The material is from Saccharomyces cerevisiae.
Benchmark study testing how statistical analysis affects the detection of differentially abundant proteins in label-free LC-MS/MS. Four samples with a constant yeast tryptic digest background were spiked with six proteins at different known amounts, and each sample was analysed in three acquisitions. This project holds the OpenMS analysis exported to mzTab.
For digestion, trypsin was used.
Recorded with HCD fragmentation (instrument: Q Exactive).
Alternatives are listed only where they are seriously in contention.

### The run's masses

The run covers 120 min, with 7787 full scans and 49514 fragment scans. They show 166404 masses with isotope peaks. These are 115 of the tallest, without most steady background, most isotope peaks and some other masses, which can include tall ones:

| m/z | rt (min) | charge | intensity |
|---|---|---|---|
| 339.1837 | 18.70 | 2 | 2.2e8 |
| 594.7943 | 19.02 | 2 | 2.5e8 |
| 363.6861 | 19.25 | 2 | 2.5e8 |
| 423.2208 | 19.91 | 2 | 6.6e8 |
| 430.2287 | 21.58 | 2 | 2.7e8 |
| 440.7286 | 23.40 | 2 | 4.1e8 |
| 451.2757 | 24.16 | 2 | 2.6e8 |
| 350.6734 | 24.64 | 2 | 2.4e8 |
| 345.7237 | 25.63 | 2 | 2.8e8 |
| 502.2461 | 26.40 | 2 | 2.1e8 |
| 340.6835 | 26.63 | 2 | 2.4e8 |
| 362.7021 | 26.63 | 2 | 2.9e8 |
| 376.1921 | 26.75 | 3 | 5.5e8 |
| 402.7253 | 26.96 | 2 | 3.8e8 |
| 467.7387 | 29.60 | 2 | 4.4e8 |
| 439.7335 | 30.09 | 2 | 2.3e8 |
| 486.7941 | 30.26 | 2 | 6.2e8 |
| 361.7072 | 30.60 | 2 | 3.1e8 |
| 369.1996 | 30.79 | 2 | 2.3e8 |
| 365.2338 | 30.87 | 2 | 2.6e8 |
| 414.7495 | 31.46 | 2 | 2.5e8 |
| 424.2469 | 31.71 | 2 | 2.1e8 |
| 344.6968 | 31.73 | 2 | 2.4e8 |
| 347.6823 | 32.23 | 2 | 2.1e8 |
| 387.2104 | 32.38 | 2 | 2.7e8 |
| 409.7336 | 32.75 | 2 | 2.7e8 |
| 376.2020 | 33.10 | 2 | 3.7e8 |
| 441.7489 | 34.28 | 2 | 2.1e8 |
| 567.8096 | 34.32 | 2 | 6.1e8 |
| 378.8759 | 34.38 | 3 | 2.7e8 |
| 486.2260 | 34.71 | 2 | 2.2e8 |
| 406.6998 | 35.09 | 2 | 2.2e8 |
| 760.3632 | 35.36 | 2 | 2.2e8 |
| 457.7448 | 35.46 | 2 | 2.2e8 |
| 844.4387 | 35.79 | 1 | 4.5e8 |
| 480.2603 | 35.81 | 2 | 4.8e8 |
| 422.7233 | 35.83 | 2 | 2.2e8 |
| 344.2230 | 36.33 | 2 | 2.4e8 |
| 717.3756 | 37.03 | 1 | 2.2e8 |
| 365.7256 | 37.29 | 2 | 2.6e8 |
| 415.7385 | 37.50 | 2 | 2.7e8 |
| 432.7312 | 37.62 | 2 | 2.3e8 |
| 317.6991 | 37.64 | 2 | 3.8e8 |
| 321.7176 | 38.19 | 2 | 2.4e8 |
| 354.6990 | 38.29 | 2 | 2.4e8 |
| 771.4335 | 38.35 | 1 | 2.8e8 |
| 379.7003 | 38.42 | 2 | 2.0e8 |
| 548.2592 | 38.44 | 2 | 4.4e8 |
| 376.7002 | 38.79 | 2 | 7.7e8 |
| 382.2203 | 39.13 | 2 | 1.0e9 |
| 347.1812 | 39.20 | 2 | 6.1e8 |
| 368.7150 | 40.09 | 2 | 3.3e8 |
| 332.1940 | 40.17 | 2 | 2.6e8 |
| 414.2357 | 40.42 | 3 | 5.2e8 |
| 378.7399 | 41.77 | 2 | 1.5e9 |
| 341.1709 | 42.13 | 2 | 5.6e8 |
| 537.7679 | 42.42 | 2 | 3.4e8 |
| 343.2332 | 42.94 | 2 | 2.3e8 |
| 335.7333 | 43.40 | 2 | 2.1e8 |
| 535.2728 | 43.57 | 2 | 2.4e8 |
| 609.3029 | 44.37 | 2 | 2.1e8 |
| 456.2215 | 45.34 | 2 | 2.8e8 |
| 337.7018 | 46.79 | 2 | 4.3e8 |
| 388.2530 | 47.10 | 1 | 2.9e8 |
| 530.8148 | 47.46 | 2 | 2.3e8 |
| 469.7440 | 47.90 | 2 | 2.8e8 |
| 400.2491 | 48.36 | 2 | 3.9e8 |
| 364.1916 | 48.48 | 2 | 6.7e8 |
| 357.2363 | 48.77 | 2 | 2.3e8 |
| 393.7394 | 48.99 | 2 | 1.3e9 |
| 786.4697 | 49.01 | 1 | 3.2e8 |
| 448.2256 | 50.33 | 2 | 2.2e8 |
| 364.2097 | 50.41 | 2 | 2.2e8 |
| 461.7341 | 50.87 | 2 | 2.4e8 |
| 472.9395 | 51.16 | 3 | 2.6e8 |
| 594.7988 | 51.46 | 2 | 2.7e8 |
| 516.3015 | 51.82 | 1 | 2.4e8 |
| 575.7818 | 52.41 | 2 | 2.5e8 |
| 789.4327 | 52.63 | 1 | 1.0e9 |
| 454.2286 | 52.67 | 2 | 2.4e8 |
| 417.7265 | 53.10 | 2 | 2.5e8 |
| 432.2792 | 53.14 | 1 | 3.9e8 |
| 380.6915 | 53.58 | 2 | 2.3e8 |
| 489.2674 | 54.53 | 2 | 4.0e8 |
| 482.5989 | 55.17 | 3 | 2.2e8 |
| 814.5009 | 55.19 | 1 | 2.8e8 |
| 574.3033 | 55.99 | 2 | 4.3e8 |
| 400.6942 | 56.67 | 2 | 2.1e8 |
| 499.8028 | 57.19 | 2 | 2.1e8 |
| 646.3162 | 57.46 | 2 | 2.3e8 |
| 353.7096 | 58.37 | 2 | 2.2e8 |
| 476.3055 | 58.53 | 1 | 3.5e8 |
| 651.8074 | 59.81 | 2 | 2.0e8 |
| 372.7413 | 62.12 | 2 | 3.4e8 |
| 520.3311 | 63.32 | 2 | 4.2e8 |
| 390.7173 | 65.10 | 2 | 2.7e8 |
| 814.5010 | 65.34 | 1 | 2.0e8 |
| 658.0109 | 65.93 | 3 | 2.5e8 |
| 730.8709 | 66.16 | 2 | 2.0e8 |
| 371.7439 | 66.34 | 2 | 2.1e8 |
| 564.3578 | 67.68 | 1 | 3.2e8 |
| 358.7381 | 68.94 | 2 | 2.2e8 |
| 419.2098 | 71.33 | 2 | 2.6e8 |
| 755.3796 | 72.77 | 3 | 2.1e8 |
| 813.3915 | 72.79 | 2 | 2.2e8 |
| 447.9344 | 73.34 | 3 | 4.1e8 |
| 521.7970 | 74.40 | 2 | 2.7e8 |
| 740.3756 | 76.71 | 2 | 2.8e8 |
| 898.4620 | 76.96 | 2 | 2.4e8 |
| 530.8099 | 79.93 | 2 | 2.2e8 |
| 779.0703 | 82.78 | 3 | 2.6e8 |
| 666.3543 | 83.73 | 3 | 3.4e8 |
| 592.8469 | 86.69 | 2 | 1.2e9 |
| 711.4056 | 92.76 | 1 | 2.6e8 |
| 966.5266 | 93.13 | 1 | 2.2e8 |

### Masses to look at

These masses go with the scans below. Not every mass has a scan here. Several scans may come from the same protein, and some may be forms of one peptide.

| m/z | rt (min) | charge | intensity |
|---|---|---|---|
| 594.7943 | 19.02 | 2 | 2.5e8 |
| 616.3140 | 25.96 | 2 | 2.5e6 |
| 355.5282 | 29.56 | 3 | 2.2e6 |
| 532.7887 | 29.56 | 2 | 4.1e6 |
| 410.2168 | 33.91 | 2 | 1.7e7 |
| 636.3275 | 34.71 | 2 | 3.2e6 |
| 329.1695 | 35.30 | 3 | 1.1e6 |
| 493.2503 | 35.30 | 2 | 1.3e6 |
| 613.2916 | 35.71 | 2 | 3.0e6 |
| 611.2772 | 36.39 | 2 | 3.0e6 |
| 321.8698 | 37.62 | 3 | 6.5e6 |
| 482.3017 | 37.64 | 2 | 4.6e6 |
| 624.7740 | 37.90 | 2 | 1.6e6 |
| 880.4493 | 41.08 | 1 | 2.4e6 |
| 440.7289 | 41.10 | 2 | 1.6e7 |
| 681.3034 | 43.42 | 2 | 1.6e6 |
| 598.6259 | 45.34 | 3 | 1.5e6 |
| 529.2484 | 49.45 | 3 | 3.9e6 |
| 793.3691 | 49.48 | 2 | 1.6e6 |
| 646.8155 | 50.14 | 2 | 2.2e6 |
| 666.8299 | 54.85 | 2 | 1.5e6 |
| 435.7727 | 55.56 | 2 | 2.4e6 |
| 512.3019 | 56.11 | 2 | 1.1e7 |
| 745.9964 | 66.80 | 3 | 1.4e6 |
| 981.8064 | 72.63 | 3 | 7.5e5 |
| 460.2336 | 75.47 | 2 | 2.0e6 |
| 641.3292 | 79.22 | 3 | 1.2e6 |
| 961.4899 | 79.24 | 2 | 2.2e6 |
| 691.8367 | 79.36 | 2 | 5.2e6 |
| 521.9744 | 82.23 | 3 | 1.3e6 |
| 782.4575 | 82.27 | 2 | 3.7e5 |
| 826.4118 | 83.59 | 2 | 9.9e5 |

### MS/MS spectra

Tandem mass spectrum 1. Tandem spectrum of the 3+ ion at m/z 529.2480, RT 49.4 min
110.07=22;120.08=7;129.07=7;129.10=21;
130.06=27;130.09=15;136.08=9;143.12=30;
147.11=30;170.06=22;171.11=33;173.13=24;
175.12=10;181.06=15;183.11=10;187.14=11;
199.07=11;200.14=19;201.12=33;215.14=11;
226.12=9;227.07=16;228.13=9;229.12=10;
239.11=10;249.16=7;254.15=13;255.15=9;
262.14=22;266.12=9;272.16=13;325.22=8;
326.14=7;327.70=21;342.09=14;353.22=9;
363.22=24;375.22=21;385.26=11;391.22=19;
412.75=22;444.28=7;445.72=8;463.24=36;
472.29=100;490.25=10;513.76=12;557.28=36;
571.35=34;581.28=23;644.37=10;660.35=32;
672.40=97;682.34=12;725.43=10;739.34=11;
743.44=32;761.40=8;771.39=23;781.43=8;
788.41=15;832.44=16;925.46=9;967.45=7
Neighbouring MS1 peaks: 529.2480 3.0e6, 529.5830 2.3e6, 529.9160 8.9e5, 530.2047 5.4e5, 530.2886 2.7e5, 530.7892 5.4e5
Match: EDDLSTHQGLDLDK
Chance of being right: 0.99
Ions assigned: y1 at 147.11, y2 at 262.14, y3 at 375.22, y4 at 490.25, y6 at 660.35, y7 at 788.41, y8++ at 463.24, y9++ at 513.76, y10++ at 557.28, y1-H2O at 129.10, y1-NH3 at 130.09, y7-NH3 at 771.39, b2-H2O at 227.07, b3-H2O at 342.09, internal STH at 326.14, imm(H) at 110.07

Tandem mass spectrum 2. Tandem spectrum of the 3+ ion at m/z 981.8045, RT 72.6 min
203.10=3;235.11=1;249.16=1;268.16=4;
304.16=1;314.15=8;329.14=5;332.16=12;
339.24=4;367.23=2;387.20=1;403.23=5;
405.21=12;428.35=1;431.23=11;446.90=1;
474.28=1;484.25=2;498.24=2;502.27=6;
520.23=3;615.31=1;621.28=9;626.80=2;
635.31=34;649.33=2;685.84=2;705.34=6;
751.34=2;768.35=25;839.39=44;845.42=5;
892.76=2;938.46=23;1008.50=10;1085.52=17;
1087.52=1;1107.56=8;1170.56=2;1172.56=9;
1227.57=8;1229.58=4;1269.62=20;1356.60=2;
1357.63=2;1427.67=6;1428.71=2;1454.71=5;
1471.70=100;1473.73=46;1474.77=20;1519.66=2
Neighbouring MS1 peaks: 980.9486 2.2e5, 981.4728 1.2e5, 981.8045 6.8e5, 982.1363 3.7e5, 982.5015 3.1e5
Match: unidentified

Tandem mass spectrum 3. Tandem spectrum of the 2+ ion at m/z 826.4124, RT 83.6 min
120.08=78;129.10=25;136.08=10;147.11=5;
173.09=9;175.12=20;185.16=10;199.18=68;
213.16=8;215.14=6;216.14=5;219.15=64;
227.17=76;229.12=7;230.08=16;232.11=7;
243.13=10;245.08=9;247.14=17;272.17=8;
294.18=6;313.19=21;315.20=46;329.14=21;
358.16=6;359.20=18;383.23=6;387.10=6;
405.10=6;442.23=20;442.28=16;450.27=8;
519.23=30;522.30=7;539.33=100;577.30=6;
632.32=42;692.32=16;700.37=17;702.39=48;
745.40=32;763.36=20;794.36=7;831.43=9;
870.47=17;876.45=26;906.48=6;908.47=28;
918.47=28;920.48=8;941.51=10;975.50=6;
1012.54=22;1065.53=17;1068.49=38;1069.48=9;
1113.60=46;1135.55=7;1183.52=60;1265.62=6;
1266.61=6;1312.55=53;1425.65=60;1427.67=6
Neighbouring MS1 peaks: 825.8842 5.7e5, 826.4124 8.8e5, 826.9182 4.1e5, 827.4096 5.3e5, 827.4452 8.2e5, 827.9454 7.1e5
Match: IIIEDC[Carbamidomethyl]YLLC[Carbamidomethyl]SPR
Chance of being right: 0.99
Ions assigned: y1 at 175.12, y2 at 272.17, y3 at 359.20, y4 at 519.23, y5 at 632.32, y6 at 745.40, y7 at 908.47, y8 at 1068.49, y9 at 1183.52, y10 at 1312.55, y11 at 1425.65, b2 at 227.17, a2 at 199.18, internal IED at 358.16, internal EDC[Carbamidomethyl] at 405.10, imm(Y) at 136.08

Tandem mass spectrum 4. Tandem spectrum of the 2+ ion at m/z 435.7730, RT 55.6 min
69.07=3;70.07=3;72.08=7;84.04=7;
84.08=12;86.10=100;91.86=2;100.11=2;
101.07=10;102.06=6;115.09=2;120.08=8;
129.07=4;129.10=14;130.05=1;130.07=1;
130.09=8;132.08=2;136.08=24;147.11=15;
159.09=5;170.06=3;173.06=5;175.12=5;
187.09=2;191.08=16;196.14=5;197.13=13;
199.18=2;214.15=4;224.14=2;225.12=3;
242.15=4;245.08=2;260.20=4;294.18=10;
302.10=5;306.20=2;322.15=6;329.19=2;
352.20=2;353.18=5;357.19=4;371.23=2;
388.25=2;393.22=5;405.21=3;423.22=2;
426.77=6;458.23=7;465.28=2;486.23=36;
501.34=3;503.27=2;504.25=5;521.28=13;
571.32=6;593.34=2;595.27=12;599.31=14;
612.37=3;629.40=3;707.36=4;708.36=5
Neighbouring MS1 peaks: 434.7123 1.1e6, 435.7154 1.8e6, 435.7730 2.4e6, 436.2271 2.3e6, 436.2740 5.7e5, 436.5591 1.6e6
Match: QIQLQLK
Chance of being right: 0.99
Ions assigned: y1 at 147.11, y2 at 260.20, y3 at 388.25, y4 at 501.34, y5 at 629.40, b2 at 242.15, y1-H2O at 129.10, y1-NH3 at 130.09, y3-NH3 at 371.23, y5-NH3 at 612.37, b2-H2O at 224.14, b2-NH3 at 225.12, b3-H2O at 352.20, b3-NH3 at 353.18, b4-H2O at 465.28, b5-H2O at 593.34, a1 at 101.07, a2 at 214.15, prec-H2O++ at 426.77, imm(Q-NH3) at 84.04, imm(K-NH3) at 84.08, imm(L/I) at 86.10

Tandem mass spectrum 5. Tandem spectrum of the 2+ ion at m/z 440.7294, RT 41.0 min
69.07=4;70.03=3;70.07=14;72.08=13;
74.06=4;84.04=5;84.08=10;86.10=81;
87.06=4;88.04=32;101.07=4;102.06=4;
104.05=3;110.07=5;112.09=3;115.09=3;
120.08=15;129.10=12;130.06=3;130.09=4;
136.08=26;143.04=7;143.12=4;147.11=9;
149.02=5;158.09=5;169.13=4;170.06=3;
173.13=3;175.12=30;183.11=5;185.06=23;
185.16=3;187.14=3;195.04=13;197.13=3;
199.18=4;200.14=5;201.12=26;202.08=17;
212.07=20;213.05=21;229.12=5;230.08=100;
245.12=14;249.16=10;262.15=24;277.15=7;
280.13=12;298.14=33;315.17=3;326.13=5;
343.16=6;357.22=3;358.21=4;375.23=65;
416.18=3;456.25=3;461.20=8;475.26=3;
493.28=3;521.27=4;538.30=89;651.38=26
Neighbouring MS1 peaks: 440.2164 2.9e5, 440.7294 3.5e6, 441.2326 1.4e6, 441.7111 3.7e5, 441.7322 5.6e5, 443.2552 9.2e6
Match: DNIYLSR
Chance of being right: 0.99
Ions assigned: y1 at 175.12, y2 at 262.15, y3 at 375.23, y4 at 538.30, y5 at 651.38, b2 at 230.08, b3 at 343.16, y1-NH3 at 158.09, y2-NH3 at 245.12, y3-H2O at 357.22, y3-NH3 at 358.21, y4-NH3 at 521.27, b2-H2O at 212.07, b2-NH3 at 213.05, b3-NH3 at 326.13, a1 at 88.04, a2 at 202.08, a3 at 315.17, internal LS-CO at 173.13, internal LS-H2O at 183.11, internal LS at 201.12, internal IY-CO at 249.16, internal IY at 277.15, imm(L/I) at 86.10, imm(N) at 87.06, imm(R-NH3) at 112.09, imm(Y) at 136.08

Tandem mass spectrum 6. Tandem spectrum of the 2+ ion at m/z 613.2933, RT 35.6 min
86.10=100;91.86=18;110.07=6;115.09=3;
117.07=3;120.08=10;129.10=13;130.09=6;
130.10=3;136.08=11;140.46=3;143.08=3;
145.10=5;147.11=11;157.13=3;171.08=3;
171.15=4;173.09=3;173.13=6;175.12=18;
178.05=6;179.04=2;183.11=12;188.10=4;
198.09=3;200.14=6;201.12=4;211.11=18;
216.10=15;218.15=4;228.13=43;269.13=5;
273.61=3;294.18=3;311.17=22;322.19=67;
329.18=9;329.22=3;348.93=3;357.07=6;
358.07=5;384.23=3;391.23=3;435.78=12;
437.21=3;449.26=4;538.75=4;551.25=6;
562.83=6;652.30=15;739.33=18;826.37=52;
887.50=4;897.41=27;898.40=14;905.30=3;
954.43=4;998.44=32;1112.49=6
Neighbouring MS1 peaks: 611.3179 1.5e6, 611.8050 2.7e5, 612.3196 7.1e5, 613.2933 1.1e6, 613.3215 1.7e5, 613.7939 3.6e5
Match: INTASSTNDFR
Chance of being right: 0.99
Ions assigned: y1 at 175.12, y2 at 322.19, y3 at 437.21, y4 at 551.25, y5 at 652.30, y6 at 739.33, y7 at 826.37, y8 at 897.41, y9 at 998.44, y10 at 1112.49, b2 at 228.13, b3 at 329.18, b2-NH3 at 211.11, b3-H2O at 311.17, a2 at 200.14, internal TA-CO at 145.10, internal TA at 173.09, internal NT-CO at 188.10, internal NT-H2O at 198.09, internal NT at 216.10, imm(L/I) at 86.10, imm(F) at 120.08

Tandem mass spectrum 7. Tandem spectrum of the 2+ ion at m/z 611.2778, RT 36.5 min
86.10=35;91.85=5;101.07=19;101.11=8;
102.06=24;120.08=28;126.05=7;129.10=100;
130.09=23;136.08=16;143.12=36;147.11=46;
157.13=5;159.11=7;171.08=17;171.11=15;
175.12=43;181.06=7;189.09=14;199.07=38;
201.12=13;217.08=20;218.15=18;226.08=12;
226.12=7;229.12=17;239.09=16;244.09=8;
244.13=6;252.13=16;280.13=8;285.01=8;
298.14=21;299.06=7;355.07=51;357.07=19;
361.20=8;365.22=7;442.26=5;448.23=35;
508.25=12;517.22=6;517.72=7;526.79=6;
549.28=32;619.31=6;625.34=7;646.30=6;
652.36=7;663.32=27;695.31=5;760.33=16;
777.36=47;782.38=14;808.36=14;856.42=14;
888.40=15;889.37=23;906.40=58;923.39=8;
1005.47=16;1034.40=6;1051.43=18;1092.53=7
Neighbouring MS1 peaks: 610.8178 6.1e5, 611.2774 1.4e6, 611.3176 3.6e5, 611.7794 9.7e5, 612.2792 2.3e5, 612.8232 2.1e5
Match: ESVENNTSWR
Chance of being right: 0.99
Ions assigned: y1 at 175.12, y2 at 361.20, y3 at 448.23, y4 at 549.28, y5 at 663.32, y6 at 777.36, y7 at 906.40, y8 at 1005.47, y9 at 1092.53, b2 at 217.08, y5-NH3 at 646.30, y6-NH3 at 760.33, y7-H2O at 888.40, y7-NH3 at 889.37, b2-H2O at 199.07, b3-H2O at 298.14, a1 at 102.06, a2 at 189.09

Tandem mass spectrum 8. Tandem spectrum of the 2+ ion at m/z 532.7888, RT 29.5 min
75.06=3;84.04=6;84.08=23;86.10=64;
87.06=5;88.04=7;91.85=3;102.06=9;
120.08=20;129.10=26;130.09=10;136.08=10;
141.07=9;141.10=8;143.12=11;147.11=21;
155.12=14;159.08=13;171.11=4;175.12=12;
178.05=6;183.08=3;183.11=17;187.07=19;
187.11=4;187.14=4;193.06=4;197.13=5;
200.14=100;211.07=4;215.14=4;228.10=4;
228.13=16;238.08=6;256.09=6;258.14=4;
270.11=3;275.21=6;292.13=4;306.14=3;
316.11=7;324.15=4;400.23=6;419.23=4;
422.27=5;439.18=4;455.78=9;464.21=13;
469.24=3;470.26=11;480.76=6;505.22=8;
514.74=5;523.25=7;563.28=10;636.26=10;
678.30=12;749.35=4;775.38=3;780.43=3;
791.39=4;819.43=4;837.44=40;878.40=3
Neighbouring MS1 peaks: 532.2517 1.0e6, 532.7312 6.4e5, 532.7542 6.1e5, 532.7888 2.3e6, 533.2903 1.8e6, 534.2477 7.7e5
Match: NIGTEQFKK
Chance of being right: 0.98
Ions assigned: y1 at 147.11, y2 at 275.21, y3 at 422.27, y6 at 780.43, y7 at 837.44, y7++ at 419.23, b2 at 228.13, y1-H2O at 129.10, y1-NH3 at 130.09, y7-H2O at 819.43, a1 at 87.06, a2 at 200.14, internal GT-H2O at 141.07, internal IG-CO at 143.12, internal GT at 159.08, internal IG at 171.11, imm(E-H2O) at 84.04, imm(K-NH3) at 84.08, imm(L/I) at 86.10, imm(E) at 102.06, imm(F) at 120.08

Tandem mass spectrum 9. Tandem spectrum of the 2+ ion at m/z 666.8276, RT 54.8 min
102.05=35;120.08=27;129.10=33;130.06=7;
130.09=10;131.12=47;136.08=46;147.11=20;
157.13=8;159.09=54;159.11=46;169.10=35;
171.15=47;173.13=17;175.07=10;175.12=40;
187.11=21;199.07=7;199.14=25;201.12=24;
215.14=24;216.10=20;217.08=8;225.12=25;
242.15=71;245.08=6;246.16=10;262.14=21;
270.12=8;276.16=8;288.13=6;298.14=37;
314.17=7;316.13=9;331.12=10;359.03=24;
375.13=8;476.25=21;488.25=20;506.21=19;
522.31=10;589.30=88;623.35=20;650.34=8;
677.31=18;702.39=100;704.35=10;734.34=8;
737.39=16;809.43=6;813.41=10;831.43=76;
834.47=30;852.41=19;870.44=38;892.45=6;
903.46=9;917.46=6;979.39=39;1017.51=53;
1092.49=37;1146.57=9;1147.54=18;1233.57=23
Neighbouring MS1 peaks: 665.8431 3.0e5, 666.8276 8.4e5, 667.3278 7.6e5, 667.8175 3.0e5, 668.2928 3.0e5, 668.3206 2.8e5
Match: VSEWELTNQAR
Chance of being right: 0.99
Ions assigned: y1 at 175.12, y2 at 246.16, y4 at 488.25, y5 at 589.30, y6 at 702.39, y7 at 831.43, y8 at 1017.51, y10 at 1233.57, b2 at 187.11, b2-H2O at 169.10, b3-H2O at 298.14, a2 at 159.11, imm(E) at 102.05, imm(W) at 159.09

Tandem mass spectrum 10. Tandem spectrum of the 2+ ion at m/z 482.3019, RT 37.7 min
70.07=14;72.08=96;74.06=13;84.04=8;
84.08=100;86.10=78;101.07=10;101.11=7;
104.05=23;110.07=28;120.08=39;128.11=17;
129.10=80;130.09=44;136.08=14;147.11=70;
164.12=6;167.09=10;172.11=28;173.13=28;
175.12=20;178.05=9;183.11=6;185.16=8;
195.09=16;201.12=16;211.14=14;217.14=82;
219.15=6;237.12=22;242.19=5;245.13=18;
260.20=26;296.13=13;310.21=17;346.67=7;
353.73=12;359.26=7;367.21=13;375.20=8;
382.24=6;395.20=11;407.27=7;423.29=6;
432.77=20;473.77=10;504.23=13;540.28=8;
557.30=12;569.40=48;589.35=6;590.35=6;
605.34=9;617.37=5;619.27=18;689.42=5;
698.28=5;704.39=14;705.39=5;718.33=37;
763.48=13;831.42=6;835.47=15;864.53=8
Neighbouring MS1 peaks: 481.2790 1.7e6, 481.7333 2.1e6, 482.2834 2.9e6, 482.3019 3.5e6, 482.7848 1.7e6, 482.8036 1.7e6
Match: VTGHPLVLK
Chance of being right: 0.99
Ions assigned: y1 at 147.11, y2 at 260.20, y3 at 359.26, y5 at 569.40, y6++ at 353.73, y7 at 763.48, y7++ at 382.24, y8 at 864.53, y8++ at 432.77, b2 at 201.12, b4 at 395.20, b6 at 605.34, y1-H2O at 129.10, y1-NH3 at 130.09, y2-H2O at 242.19, y6-NH3 at 689.42, b2-H2O at 183.11, a2 at 173.13, a4 at 367.21, internal GH-CO at 167.09, internal GH at 195.09, internal PL at 211.14, internal TGH at 296.13, internal PLV at 310.21, internal PLVL at 423.29, imm(P) at 70.07, imm(V) at 72.08, imm(T) at 74.06, imm(K-NH3) at 84.08, imm(L/I) at 86.10, imm(K) at 101.11, imm(H) at 110.07
Likely also present: MIVDEAER/2 at m/z 481.73, with y1 at 175.12, b2 at 245.13, y3 at 375.20, y5 at 619.27, y6 at 718.33, y7 at 831.42

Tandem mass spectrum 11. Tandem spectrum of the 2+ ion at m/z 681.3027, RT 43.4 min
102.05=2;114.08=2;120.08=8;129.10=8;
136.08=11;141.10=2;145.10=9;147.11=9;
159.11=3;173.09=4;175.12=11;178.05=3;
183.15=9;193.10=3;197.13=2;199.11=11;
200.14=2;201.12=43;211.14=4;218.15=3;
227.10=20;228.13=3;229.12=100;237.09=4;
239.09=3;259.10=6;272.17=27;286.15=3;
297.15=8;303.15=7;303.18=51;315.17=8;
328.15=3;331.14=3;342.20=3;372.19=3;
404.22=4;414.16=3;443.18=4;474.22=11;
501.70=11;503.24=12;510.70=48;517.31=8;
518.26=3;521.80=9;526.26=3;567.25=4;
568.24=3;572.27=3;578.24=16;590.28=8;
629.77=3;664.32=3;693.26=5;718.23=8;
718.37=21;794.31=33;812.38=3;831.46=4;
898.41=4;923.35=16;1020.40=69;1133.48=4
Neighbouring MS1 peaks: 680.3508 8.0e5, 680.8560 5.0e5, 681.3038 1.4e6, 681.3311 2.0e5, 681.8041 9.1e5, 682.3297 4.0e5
Match: VELPETDC[Carbamidomethyl]DQR
Chance of being right: 0.99
Ions assigned: y1 at 175.12, y2 at 303.18, y4 at 578.24, y5 at 693.26, y6 at 794.31, y7 at 923.35, y8 at 1020.40, y8++ at 510.70, y9 at 1133.48, y9++ at 567.25, b2 at 229.12, b3 at 342.20, y2-NH3 at 286.15, y8-H2O++ at 501.70, a2 at 201.12, internal LP-CO at 183.15, internal PE-CO at 199.11, internal LP at 211.14, internal PE at 227.10, internal PETD at 443.18, internal PETDC[Carbamidomethyl]D at 718.23, imm(E) at 102.05

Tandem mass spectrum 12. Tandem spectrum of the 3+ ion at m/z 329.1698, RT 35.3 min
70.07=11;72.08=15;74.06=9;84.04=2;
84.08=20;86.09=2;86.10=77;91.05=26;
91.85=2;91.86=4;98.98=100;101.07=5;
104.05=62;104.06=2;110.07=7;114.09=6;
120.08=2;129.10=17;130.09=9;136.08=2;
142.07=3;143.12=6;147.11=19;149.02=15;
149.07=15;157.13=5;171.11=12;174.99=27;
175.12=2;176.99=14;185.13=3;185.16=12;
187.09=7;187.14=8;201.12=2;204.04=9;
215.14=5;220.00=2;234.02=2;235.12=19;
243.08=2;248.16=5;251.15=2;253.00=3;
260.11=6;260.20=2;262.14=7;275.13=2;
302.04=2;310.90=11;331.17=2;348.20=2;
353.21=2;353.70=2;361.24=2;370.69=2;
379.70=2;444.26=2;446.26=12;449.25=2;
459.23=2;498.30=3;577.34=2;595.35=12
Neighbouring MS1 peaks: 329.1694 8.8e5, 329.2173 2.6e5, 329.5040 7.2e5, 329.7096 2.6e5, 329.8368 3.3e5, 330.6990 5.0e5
Match: MMQPHLTK
Chance of being right: 0.95
Ions assigned: y1 at 147.11, y1++ at 74.06, y2 at 248.16, y3 at 361.24, y4 at 498.30, y5 at 595.35, y1-H2O at 129.10, y1-NH3 at 130.09, y5-H2O at 577.34, y6-H2O++ at 353.21, y6-NH3++ at 353.70, internal PHL at 348.20, internal PHLT at 449.25, imm(P) at 70.07, imm(Q-NH3) at 84.04, imm(K-NH3) at 84.08, imm(L/I) at 86.10, imm(Q) at 101.07, imm(M) at 104.05, imm(H) at 110.07

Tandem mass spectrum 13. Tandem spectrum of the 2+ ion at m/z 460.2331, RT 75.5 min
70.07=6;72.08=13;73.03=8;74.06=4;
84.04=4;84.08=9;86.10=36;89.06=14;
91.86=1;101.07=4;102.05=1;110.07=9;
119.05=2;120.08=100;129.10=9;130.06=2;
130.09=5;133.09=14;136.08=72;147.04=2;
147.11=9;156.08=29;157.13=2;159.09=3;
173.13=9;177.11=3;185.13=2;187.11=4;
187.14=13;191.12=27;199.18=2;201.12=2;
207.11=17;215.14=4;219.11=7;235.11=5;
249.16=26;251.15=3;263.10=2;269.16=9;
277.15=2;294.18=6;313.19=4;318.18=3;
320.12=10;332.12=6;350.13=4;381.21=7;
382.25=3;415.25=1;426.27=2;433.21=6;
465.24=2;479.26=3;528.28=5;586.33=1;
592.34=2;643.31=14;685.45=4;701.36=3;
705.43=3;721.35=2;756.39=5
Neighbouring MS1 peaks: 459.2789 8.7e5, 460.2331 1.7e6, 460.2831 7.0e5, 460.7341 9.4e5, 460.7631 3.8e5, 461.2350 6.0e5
Match: YLDFSFK
Chance of being right: 0.90
Ions assigned: y1 at 147.11, y2 at 294.18, y3 at 381.21, y4 at 528.28, y5 at 643.31, y6 at 756.39, b2 at 277.15, y1-H2O at 129.10, y1-NH3 at 130.09, a2 at 249.16, internal FS-CO at 207.11, internal FS at 235.11, internal DF at 263.10, internal DFS-H2O at 332.12, internal DFS at 350.13, imm(K-NH3) at 84.08, imm(L/I) at 86.10, imm(F) at 120.08, imm(Y) at 136.08

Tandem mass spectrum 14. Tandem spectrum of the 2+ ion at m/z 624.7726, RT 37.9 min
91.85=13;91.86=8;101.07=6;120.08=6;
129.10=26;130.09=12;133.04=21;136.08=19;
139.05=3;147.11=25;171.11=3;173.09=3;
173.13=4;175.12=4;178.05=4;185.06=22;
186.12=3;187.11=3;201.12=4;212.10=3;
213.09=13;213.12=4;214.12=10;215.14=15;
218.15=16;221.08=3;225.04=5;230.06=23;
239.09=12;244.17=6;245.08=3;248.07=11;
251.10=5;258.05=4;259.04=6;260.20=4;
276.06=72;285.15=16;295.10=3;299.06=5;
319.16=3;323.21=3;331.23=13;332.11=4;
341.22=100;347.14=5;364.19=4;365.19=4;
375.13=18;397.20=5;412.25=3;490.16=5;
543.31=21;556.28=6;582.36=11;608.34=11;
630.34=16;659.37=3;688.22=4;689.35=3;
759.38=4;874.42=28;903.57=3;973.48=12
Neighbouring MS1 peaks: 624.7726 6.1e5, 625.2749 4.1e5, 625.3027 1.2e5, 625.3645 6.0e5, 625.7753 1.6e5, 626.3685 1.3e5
Match: C[Carbamidomethyl]DVDESPDIAK
Chance of being right: 0.99
Ions assigned: y1 at 147.11, y2 at 218.15, y3 at 331.23, y5 at 543.31, y6 at 630.34, y7 at 759.38, y8 at 874.42, y9 at 973.48, b2 at 276.06, b3 at 375.13, b4 at 490.16, y1-H2O at 129.10, y1-NH3 at 130.09, y2-NH3 at 201.12, b2-H2O at 258.05, b6-H2O at 688.22, a1 at 133.04, a2 at 248.07, a3 at 347.14, internal PD at 213.09, internal DE at 245.08, internal DES at 332.11

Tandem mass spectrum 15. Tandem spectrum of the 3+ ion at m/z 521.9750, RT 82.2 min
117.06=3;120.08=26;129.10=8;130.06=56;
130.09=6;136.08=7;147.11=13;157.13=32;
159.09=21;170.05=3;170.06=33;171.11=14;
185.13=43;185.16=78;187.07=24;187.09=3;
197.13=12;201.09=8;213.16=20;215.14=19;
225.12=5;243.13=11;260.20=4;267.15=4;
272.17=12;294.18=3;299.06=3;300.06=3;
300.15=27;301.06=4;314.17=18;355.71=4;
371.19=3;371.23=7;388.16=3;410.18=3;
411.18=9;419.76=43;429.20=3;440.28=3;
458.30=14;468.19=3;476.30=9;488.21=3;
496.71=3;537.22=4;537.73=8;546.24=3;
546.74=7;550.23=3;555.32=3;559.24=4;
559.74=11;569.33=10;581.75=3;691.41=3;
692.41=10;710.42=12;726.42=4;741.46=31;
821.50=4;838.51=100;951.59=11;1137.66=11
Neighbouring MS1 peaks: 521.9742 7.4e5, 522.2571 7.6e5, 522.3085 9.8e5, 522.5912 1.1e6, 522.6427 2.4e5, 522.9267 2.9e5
Match: LAEIGELPPLRLDK
Chance of being right: 0.99
Ions assigned: y1 at 147.11, y6 at 741.46, y6++ at 371.23, y7 at 838.51, y7++ at 419.76, y8 at 951.59, y8++ at 476.30, y10 at 1137.66, y10++ at 569.33, b2 at 185.13, b3 at 314.17, y1-H2O at 129.10, y1-NH3 at 130.09, a2 at 157.13, internal EIG at 300.15, internal AEIG at 371.19, internal EIGE at 429.20, internal PPLRLD at 692.41

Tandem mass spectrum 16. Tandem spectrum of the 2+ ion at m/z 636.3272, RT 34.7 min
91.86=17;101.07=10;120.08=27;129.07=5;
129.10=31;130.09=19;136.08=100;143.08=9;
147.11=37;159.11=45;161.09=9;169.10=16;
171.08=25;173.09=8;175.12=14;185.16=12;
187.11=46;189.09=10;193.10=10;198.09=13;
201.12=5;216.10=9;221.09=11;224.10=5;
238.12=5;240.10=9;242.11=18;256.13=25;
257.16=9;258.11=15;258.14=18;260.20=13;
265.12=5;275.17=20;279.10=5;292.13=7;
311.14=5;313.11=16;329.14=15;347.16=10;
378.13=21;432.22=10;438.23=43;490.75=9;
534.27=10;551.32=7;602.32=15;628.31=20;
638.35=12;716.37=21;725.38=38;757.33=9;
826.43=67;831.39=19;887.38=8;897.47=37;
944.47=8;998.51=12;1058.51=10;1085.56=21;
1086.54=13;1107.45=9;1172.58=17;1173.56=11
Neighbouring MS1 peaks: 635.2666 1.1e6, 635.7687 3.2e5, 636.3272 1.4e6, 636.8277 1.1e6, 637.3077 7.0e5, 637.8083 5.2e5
Match: VSSTATSSIYQK
Chance of being right: 0.99
Ions assigned: y1 at 147.11, y2 at 275.17, y3 at 438.23, y4 at 551.32, y5 at 638.35, y6 at 725.38, y7 at 826.43, y8 at 897.47, y9 at 998.51, y11 at 1172.58, b2 at 187.11, y1-H2O at 129.10, y1-NH3 at 130.09, y2-H2O at 257.16, y2-NH3 at 258.14, y9-H2O++ at 490.75, y10-H2O++ at 534.27, b2-H2O at 169.10, b3-H2O at 256.13, a2 at 159.11, internal ST-CO at 161.09, internal ST-H2O at 171.08, internal TA at 173.09, internal ST at 189.09, internal SI at 201.12, internal YQ at 292.13, internal SSTA at 347.16, imm(Q) at 101.07, imm(Y) at 136.08

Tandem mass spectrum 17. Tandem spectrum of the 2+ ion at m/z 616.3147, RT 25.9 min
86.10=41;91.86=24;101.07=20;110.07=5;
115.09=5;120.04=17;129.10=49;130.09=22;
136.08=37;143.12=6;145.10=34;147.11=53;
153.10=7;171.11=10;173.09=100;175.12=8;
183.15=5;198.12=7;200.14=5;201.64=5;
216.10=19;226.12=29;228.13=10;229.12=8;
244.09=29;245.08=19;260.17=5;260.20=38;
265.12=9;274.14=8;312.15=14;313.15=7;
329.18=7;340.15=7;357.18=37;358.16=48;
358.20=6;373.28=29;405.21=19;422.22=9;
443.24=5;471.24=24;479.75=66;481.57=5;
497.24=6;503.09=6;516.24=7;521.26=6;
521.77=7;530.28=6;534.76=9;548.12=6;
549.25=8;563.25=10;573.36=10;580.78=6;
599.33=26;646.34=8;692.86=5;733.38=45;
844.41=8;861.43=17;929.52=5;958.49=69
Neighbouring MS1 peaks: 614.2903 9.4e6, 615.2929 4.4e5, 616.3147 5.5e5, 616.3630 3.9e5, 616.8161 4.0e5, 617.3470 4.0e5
Match: TATPQSLQGSNK
Chance of being right: 0.99
Ions assigned: y1 at 147.11, y4 at 405.21, y6 at 646.34, y7 at 733.38, y8 at 861.43, y9 at 958.49, y9++ at 479.75, y10++ at 530.28, b2 at 173.09, b3 at 274.14, y1-H2O at 129.10, y1-NH3 at 130.09, y5-NH3 at 516.24, y8-NH3 at 844.41, y8-H2O++ at 422.22, y9-NH3++ at 471.24, y10-H2O++ at 521.26, y10-NH3++ at 521.77, a2 at 145.10, internal PQ-CO at 198.12, internal QS at 216.10, internal PQ at 226.12, internal PQS at 313.15, internal QSL at 329.18, imm(L/I) at 86.10, imm(Q) at 101.07

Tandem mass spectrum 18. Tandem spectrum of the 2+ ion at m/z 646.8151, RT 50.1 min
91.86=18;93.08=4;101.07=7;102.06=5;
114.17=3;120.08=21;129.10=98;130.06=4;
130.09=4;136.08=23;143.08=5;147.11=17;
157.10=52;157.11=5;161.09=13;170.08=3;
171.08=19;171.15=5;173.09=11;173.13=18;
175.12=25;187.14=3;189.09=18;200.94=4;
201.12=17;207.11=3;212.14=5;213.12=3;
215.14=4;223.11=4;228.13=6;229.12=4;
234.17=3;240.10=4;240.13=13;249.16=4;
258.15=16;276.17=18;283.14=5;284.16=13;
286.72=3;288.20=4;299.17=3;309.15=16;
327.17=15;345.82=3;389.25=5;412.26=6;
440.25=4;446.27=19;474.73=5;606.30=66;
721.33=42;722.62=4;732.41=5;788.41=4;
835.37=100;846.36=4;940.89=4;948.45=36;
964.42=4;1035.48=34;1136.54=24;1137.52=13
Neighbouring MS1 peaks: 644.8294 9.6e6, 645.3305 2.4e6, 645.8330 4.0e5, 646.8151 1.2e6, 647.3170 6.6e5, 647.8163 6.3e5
Match: GVTSLNDC[Carbamidomethyl]GLTR
Chance of being right: 0.99
Ions assigned: y1 at 175.12, y2 at 276.17, y3 at 389.25, y4 at 446.27, y5 at 606.30, y6 at 721.33, y7 at 835.37, y8 at 948.45, y8++ at 474.73, y9 at 1035.48, y10 at 1136.54, b2 at 157.10, b3 at 258.15, y1-H2O at 157.11, b3-H2O at 240.13, b4-H2O at 327.17, b5-H2O at 440.25, a2 at 129.10, internal TS-CO at 161.09, internal TS-H2O at 171.08, internal VT-CO at 173.13, internal LT-CO at 187.14, internal TS at 189.09, internal VT at 201.12, internal LT at 215.14, internal LN at 228.13

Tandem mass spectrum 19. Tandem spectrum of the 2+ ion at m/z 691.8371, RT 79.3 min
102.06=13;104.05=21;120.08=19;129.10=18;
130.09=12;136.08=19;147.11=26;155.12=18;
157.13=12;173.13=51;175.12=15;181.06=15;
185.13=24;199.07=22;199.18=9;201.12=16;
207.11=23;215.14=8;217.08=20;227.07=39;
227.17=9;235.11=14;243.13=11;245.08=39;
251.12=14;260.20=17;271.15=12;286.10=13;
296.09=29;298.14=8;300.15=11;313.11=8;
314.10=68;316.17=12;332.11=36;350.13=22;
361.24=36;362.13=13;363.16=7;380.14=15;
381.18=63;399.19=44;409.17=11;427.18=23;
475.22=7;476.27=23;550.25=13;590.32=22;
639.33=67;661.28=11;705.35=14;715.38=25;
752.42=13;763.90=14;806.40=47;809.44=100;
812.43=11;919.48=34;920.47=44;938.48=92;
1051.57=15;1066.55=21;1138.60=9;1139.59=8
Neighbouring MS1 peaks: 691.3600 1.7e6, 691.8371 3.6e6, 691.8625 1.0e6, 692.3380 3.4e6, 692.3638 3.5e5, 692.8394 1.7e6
Match: EDSIEGIYDTLK
Chance of being right: 0.99
Ions assigned: y1 at 147.11, y2 at 260.20, y3 at 361.24, y4 at 476.27, y5 at 639.33, y6 at 752.42, y7 at 809.44, y8 at 938.48, y9 at 1051.57, y10 at 1138.60, b2 at 245.08, b3 at 332.11, y1-H2O at 129.10, y1-NH3 at 130.09, y8-H2O at 920.47, b2-H2O at 227.07, b3-H2O at 314.10, b4-H2O at 427.18, a1 at 102.06, a2 at 217.08, internal SI-CO at 173.13, internal SI at 201.12, internal TL at 215.14, internal IE at 243.13, internal IEG at 300.15, internal YDT-H2O at 362.13, internal YDT at 380.14, imm(Y) at 136.08

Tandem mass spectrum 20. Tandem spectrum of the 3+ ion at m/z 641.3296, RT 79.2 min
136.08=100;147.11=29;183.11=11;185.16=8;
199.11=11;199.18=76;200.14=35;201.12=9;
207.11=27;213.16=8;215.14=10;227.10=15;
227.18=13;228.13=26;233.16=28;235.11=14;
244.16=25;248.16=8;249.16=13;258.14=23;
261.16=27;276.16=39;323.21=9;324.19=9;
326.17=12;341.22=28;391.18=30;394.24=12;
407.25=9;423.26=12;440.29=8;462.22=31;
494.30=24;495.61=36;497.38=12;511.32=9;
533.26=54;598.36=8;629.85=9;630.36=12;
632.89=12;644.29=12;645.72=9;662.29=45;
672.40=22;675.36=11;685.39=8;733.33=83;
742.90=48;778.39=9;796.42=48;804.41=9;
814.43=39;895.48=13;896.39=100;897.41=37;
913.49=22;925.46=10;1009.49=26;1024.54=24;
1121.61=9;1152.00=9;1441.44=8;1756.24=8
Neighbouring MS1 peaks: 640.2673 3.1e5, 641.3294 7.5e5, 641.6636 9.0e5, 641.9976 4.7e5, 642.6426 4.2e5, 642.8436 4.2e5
Match: QVLVASSEVLYAEAADEK
Chance of being right: 0.99
Ions assigned: y1 at 147.11, y2 at 276.16, y3 at 391.18, y4 at 462.22, y5 at 533.26, y6 at 662.29, y7 at 733.33, y8 at 896.39, y9 at 1009.49, b2 at 228.13, b3 at 341.22, b4 at 440.29, b5 at 511.32, b6 at 598.36, b7 at 685.39, b8 at 814.43, y2-H2O at 258.14, y6-H2O at 644.29, b3-H2O at 323.21, b3-NH3 at 324.19, b4-NH3 at 423.26, b5-NH3 at 494.30, b8-H2O at 796.42, b9-H2O at 895.48, a2 at 200.14, internal VL-CO at 185.16, internal YA-CO at 207.11, internal VL at 213.16, internal YA at 235.11, imm(Y) at 136.08

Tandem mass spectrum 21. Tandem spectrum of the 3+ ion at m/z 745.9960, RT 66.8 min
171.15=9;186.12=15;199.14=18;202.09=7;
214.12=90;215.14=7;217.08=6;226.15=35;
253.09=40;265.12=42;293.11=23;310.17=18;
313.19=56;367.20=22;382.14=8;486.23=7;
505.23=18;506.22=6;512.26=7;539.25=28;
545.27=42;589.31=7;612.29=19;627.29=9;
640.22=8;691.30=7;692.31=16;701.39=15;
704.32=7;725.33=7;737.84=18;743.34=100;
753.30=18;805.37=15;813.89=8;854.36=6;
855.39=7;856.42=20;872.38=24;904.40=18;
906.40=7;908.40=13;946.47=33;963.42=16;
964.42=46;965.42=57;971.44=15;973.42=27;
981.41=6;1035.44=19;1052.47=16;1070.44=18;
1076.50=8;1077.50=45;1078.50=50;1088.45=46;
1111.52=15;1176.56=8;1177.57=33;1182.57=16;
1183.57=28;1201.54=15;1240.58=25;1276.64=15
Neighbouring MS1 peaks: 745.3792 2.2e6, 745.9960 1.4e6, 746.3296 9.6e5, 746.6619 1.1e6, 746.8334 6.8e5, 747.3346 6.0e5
Match: YEPKPDSSMLDTEGFGDGYK
Chance of being right: 0.99
Ions assigned: y2 at 310.17, y3 at 367.20, y5 at 539.25, y7 at 743.34, y8 at 872.38, y9 at 973.42, y10 at 1088.45, y11 at 1201.54, b2 at 293.11, b8 at 904.40, b9 at 1035.44, y7-H2O at 725.33, y8-H2O at 854.36, y10-H2O at 1070.44, y18-H2O++ at 963.42, a2 at 265.12, internal PKPDSS at 612.29

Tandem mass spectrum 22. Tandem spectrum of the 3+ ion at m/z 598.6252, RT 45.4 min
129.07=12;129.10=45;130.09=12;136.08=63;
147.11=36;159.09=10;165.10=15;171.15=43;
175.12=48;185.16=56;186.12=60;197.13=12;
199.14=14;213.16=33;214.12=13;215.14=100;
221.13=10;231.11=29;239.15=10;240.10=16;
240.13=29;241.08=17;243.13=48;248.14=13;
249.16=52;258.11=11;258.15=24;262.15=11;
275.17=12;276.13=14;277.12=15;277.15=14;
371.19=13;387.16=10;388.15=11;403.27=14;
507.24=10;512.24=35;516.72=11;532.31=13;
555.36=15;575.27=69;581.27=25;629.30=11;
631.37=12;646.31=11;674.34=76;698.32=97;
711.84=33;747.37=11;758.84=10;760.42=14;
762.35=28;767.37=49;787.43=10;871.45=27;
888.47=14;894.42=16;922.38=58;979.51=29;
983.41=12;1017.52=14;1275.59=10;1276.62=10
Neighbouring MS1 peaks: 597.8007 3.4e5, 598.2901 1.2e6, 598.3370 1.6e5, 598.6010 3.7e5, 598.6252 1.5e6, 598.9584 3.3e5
Match: LEQFEEEQEVEKQK at M+1
Chance of being right: 0.99
Ions assigned: y1 at 147.11, y2 at 275.17, y3 at 403.27, y4 at 532.31, y5 at 631.37, y6 at 760.42, y7 at 888.47, y8 at 1017.52, y10 at 1275.59, y11++ at 711.84, b2 at 243.13, b3 at 371.19, y1-H2O at 129.10, y1-NH3 at 130.09, y2-NH3 at 258.15, y7-NH3 at 871.45, y12-NH3++ at 767.37, b5-H2O at 629.30, a2 at 215.14

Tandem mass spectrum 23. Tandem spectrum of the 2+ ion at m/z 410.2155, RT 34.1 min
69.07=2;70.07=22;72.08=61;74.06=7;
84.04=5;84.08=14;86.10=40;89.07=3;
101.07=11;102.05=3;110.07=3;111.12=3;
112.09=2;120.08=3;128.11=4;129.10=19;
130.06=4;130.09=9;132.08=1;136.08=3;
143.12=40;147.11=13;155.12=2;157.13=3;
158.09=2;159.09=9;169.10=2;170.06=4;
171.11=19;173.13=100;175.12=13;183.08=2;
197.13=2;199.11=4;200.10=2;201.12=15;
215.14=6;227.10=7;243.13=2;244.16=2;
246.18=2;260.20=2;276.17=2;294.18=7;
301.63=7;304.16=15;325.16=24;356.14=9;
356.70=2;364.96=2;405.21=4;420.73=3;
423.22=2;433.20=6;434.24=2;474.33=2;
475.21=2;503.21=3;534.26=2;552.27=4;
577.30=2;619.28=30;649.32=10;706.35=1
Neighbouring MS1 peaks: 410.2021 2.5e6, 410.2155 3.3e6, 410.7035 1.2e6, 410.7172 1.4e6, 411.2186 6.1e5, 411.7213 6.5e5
Match: VAPEEFK
Chance of being right: 0.99
Ions assigned: y1 at 147.11, y2 at 294.18, y3 at 423.22, y4 at 552.27, y5 at 649.32, y5++ at 325.16, b2 at 171.11, y1-H2O at 129.10, y1-NH3 at 130.09, y2-H2O at 276.17, y3-H2O at 405.21, y4-H2O at 534.26, a2 at 143.12, internal PEE at 356.14, internal PEEF at 503.21, imm(P) at 70.07, imm(V) at 72.08, imm(E-H2O) at 84.04, imm(K-NH3) at 84.08, imm(E) at 102.05, imm(F) at 120.08

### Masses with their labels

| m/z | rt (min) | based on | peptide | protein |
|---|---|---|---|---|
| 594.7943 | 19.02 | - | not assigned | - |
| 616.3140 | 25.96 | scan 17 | TATPQSLQGSNK | VPS13 |
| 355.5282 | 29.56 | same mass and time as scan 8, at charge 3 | NIGTEQFKK | CPR6 |
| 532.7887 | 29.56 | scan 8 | NIGTEQFKK | CPR6 |
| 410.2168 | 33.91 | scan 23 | VAPEEFK | SYP1 |
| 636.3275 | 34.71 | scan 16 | VSSTATSSIYQK | SYP1 |
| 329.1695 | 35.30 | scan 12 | MMQPHLTK | TRX3 |
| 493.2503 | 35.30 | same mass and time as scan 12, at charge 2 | MMQPHLTK | TRX3 |
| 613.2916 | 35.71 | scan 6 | INTASSTNDFR | VPS13 |
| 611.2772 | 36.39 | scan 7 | ESVENNTSWR | SYP1 |
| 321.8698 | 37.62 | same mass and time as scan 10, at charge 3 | VTGHPLVLK | GDI1 |
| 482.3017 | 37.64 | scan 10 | VTGHPLVLK | GDI1 |
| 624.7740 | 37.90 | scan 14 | C[Carbamidomethyl]DVDESPDIAK | TRX3 |
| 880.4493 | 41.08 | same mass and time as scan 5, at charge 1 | DNIYLSR | GDI1 |
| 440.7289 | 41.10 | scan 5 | DNIYLSR | GDI1 |
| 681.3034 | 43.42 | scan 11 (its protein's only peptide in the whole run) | VELPETDC[Carbamidomethyl]DQR | DFR1 (rests on one peptide) |
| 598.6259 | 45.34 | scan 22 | LEQFEEEQEVEKQK at M+1 | DJP1 |
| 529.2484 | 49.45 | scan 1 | EDDLSTHQGLDLDK | GDI1 |
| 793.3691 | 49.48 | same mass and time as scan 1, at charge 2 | EDDLSTHQGLDLDK | GDI1 |
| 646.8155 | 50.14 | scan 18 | GVTSLNDC[Carbamidomethyl]GLTR | VPS13 |
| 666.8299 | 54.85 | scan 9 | VSEWELTNQAR | VPS13 |
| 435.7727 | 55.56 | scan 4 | QIQLQLK | VPS13 |
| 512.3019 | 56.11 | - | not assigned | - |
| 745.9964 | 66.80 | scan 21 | YEPKPDSSMLDTEGFGDGYK | RIO2 |
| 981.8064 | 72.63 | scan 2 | not assigned | - |
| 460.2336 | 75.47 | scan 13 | YLDFSFK | VPS13 |
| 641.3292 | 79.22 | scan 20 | QVLVASSEVLYAEAADEK | CPR6 |
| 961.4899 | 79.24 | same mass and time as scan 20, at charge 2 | QVLVASSEVLYAEAADEK | CPR6 |
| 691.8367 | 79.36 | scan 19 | EDSIEGIYDTLK | RNR1 |
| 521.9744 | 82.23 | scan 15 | LAEIGELPPLRLDK | VPS13 |
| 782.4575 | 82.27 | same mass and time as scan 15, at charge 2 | LAEIGELPPLRLDK | VPS13 |
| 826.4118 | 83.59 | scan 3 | IIIEDC[Carbamidomethyl]YLLC[Carbamidomethyl]SPR | VPS13 |

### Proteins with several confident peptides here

- Scans 1, 5 and 10: 3 peptides of Rab GDP-dissociation inhibitor (GDI1, P39958). These scans cover residues 160-173, 407-413 and 435-443 of its 451 residues.
- Scans 3, 4, 6, 9, 13, 15, 17 and 18: 8 peptides of Intermembrane lipid transfer protein VPS13 (VPS13, Q07878). These scans cover residues 80-92, 114-124, 781-791, 872-878, 1377-1388, 1398-1404, 1418-1429 and 2501-2514 of its 3144 residues.
- Scans 7, 16 and 23: 3 peptides of Suppressor of yeast profilin deletion (SYP1, P25623). These scans cover residues 132-141, 383-394 and 679-685 of its 870 residues.
- Scans 8 and 20: 2 peptides of Peptidyl-prolyl cis-trans isomerase CPR6 (CPR6, P53691). These scans cover residues 224-232 and 288-305 of its 371 residues.
- Scans 12 and 14: 2 peptides of Thioredoxin-3, mitochondrial (TRX3, P25372). These scans cover residues 60-67 and 80-90 of its 127 residues.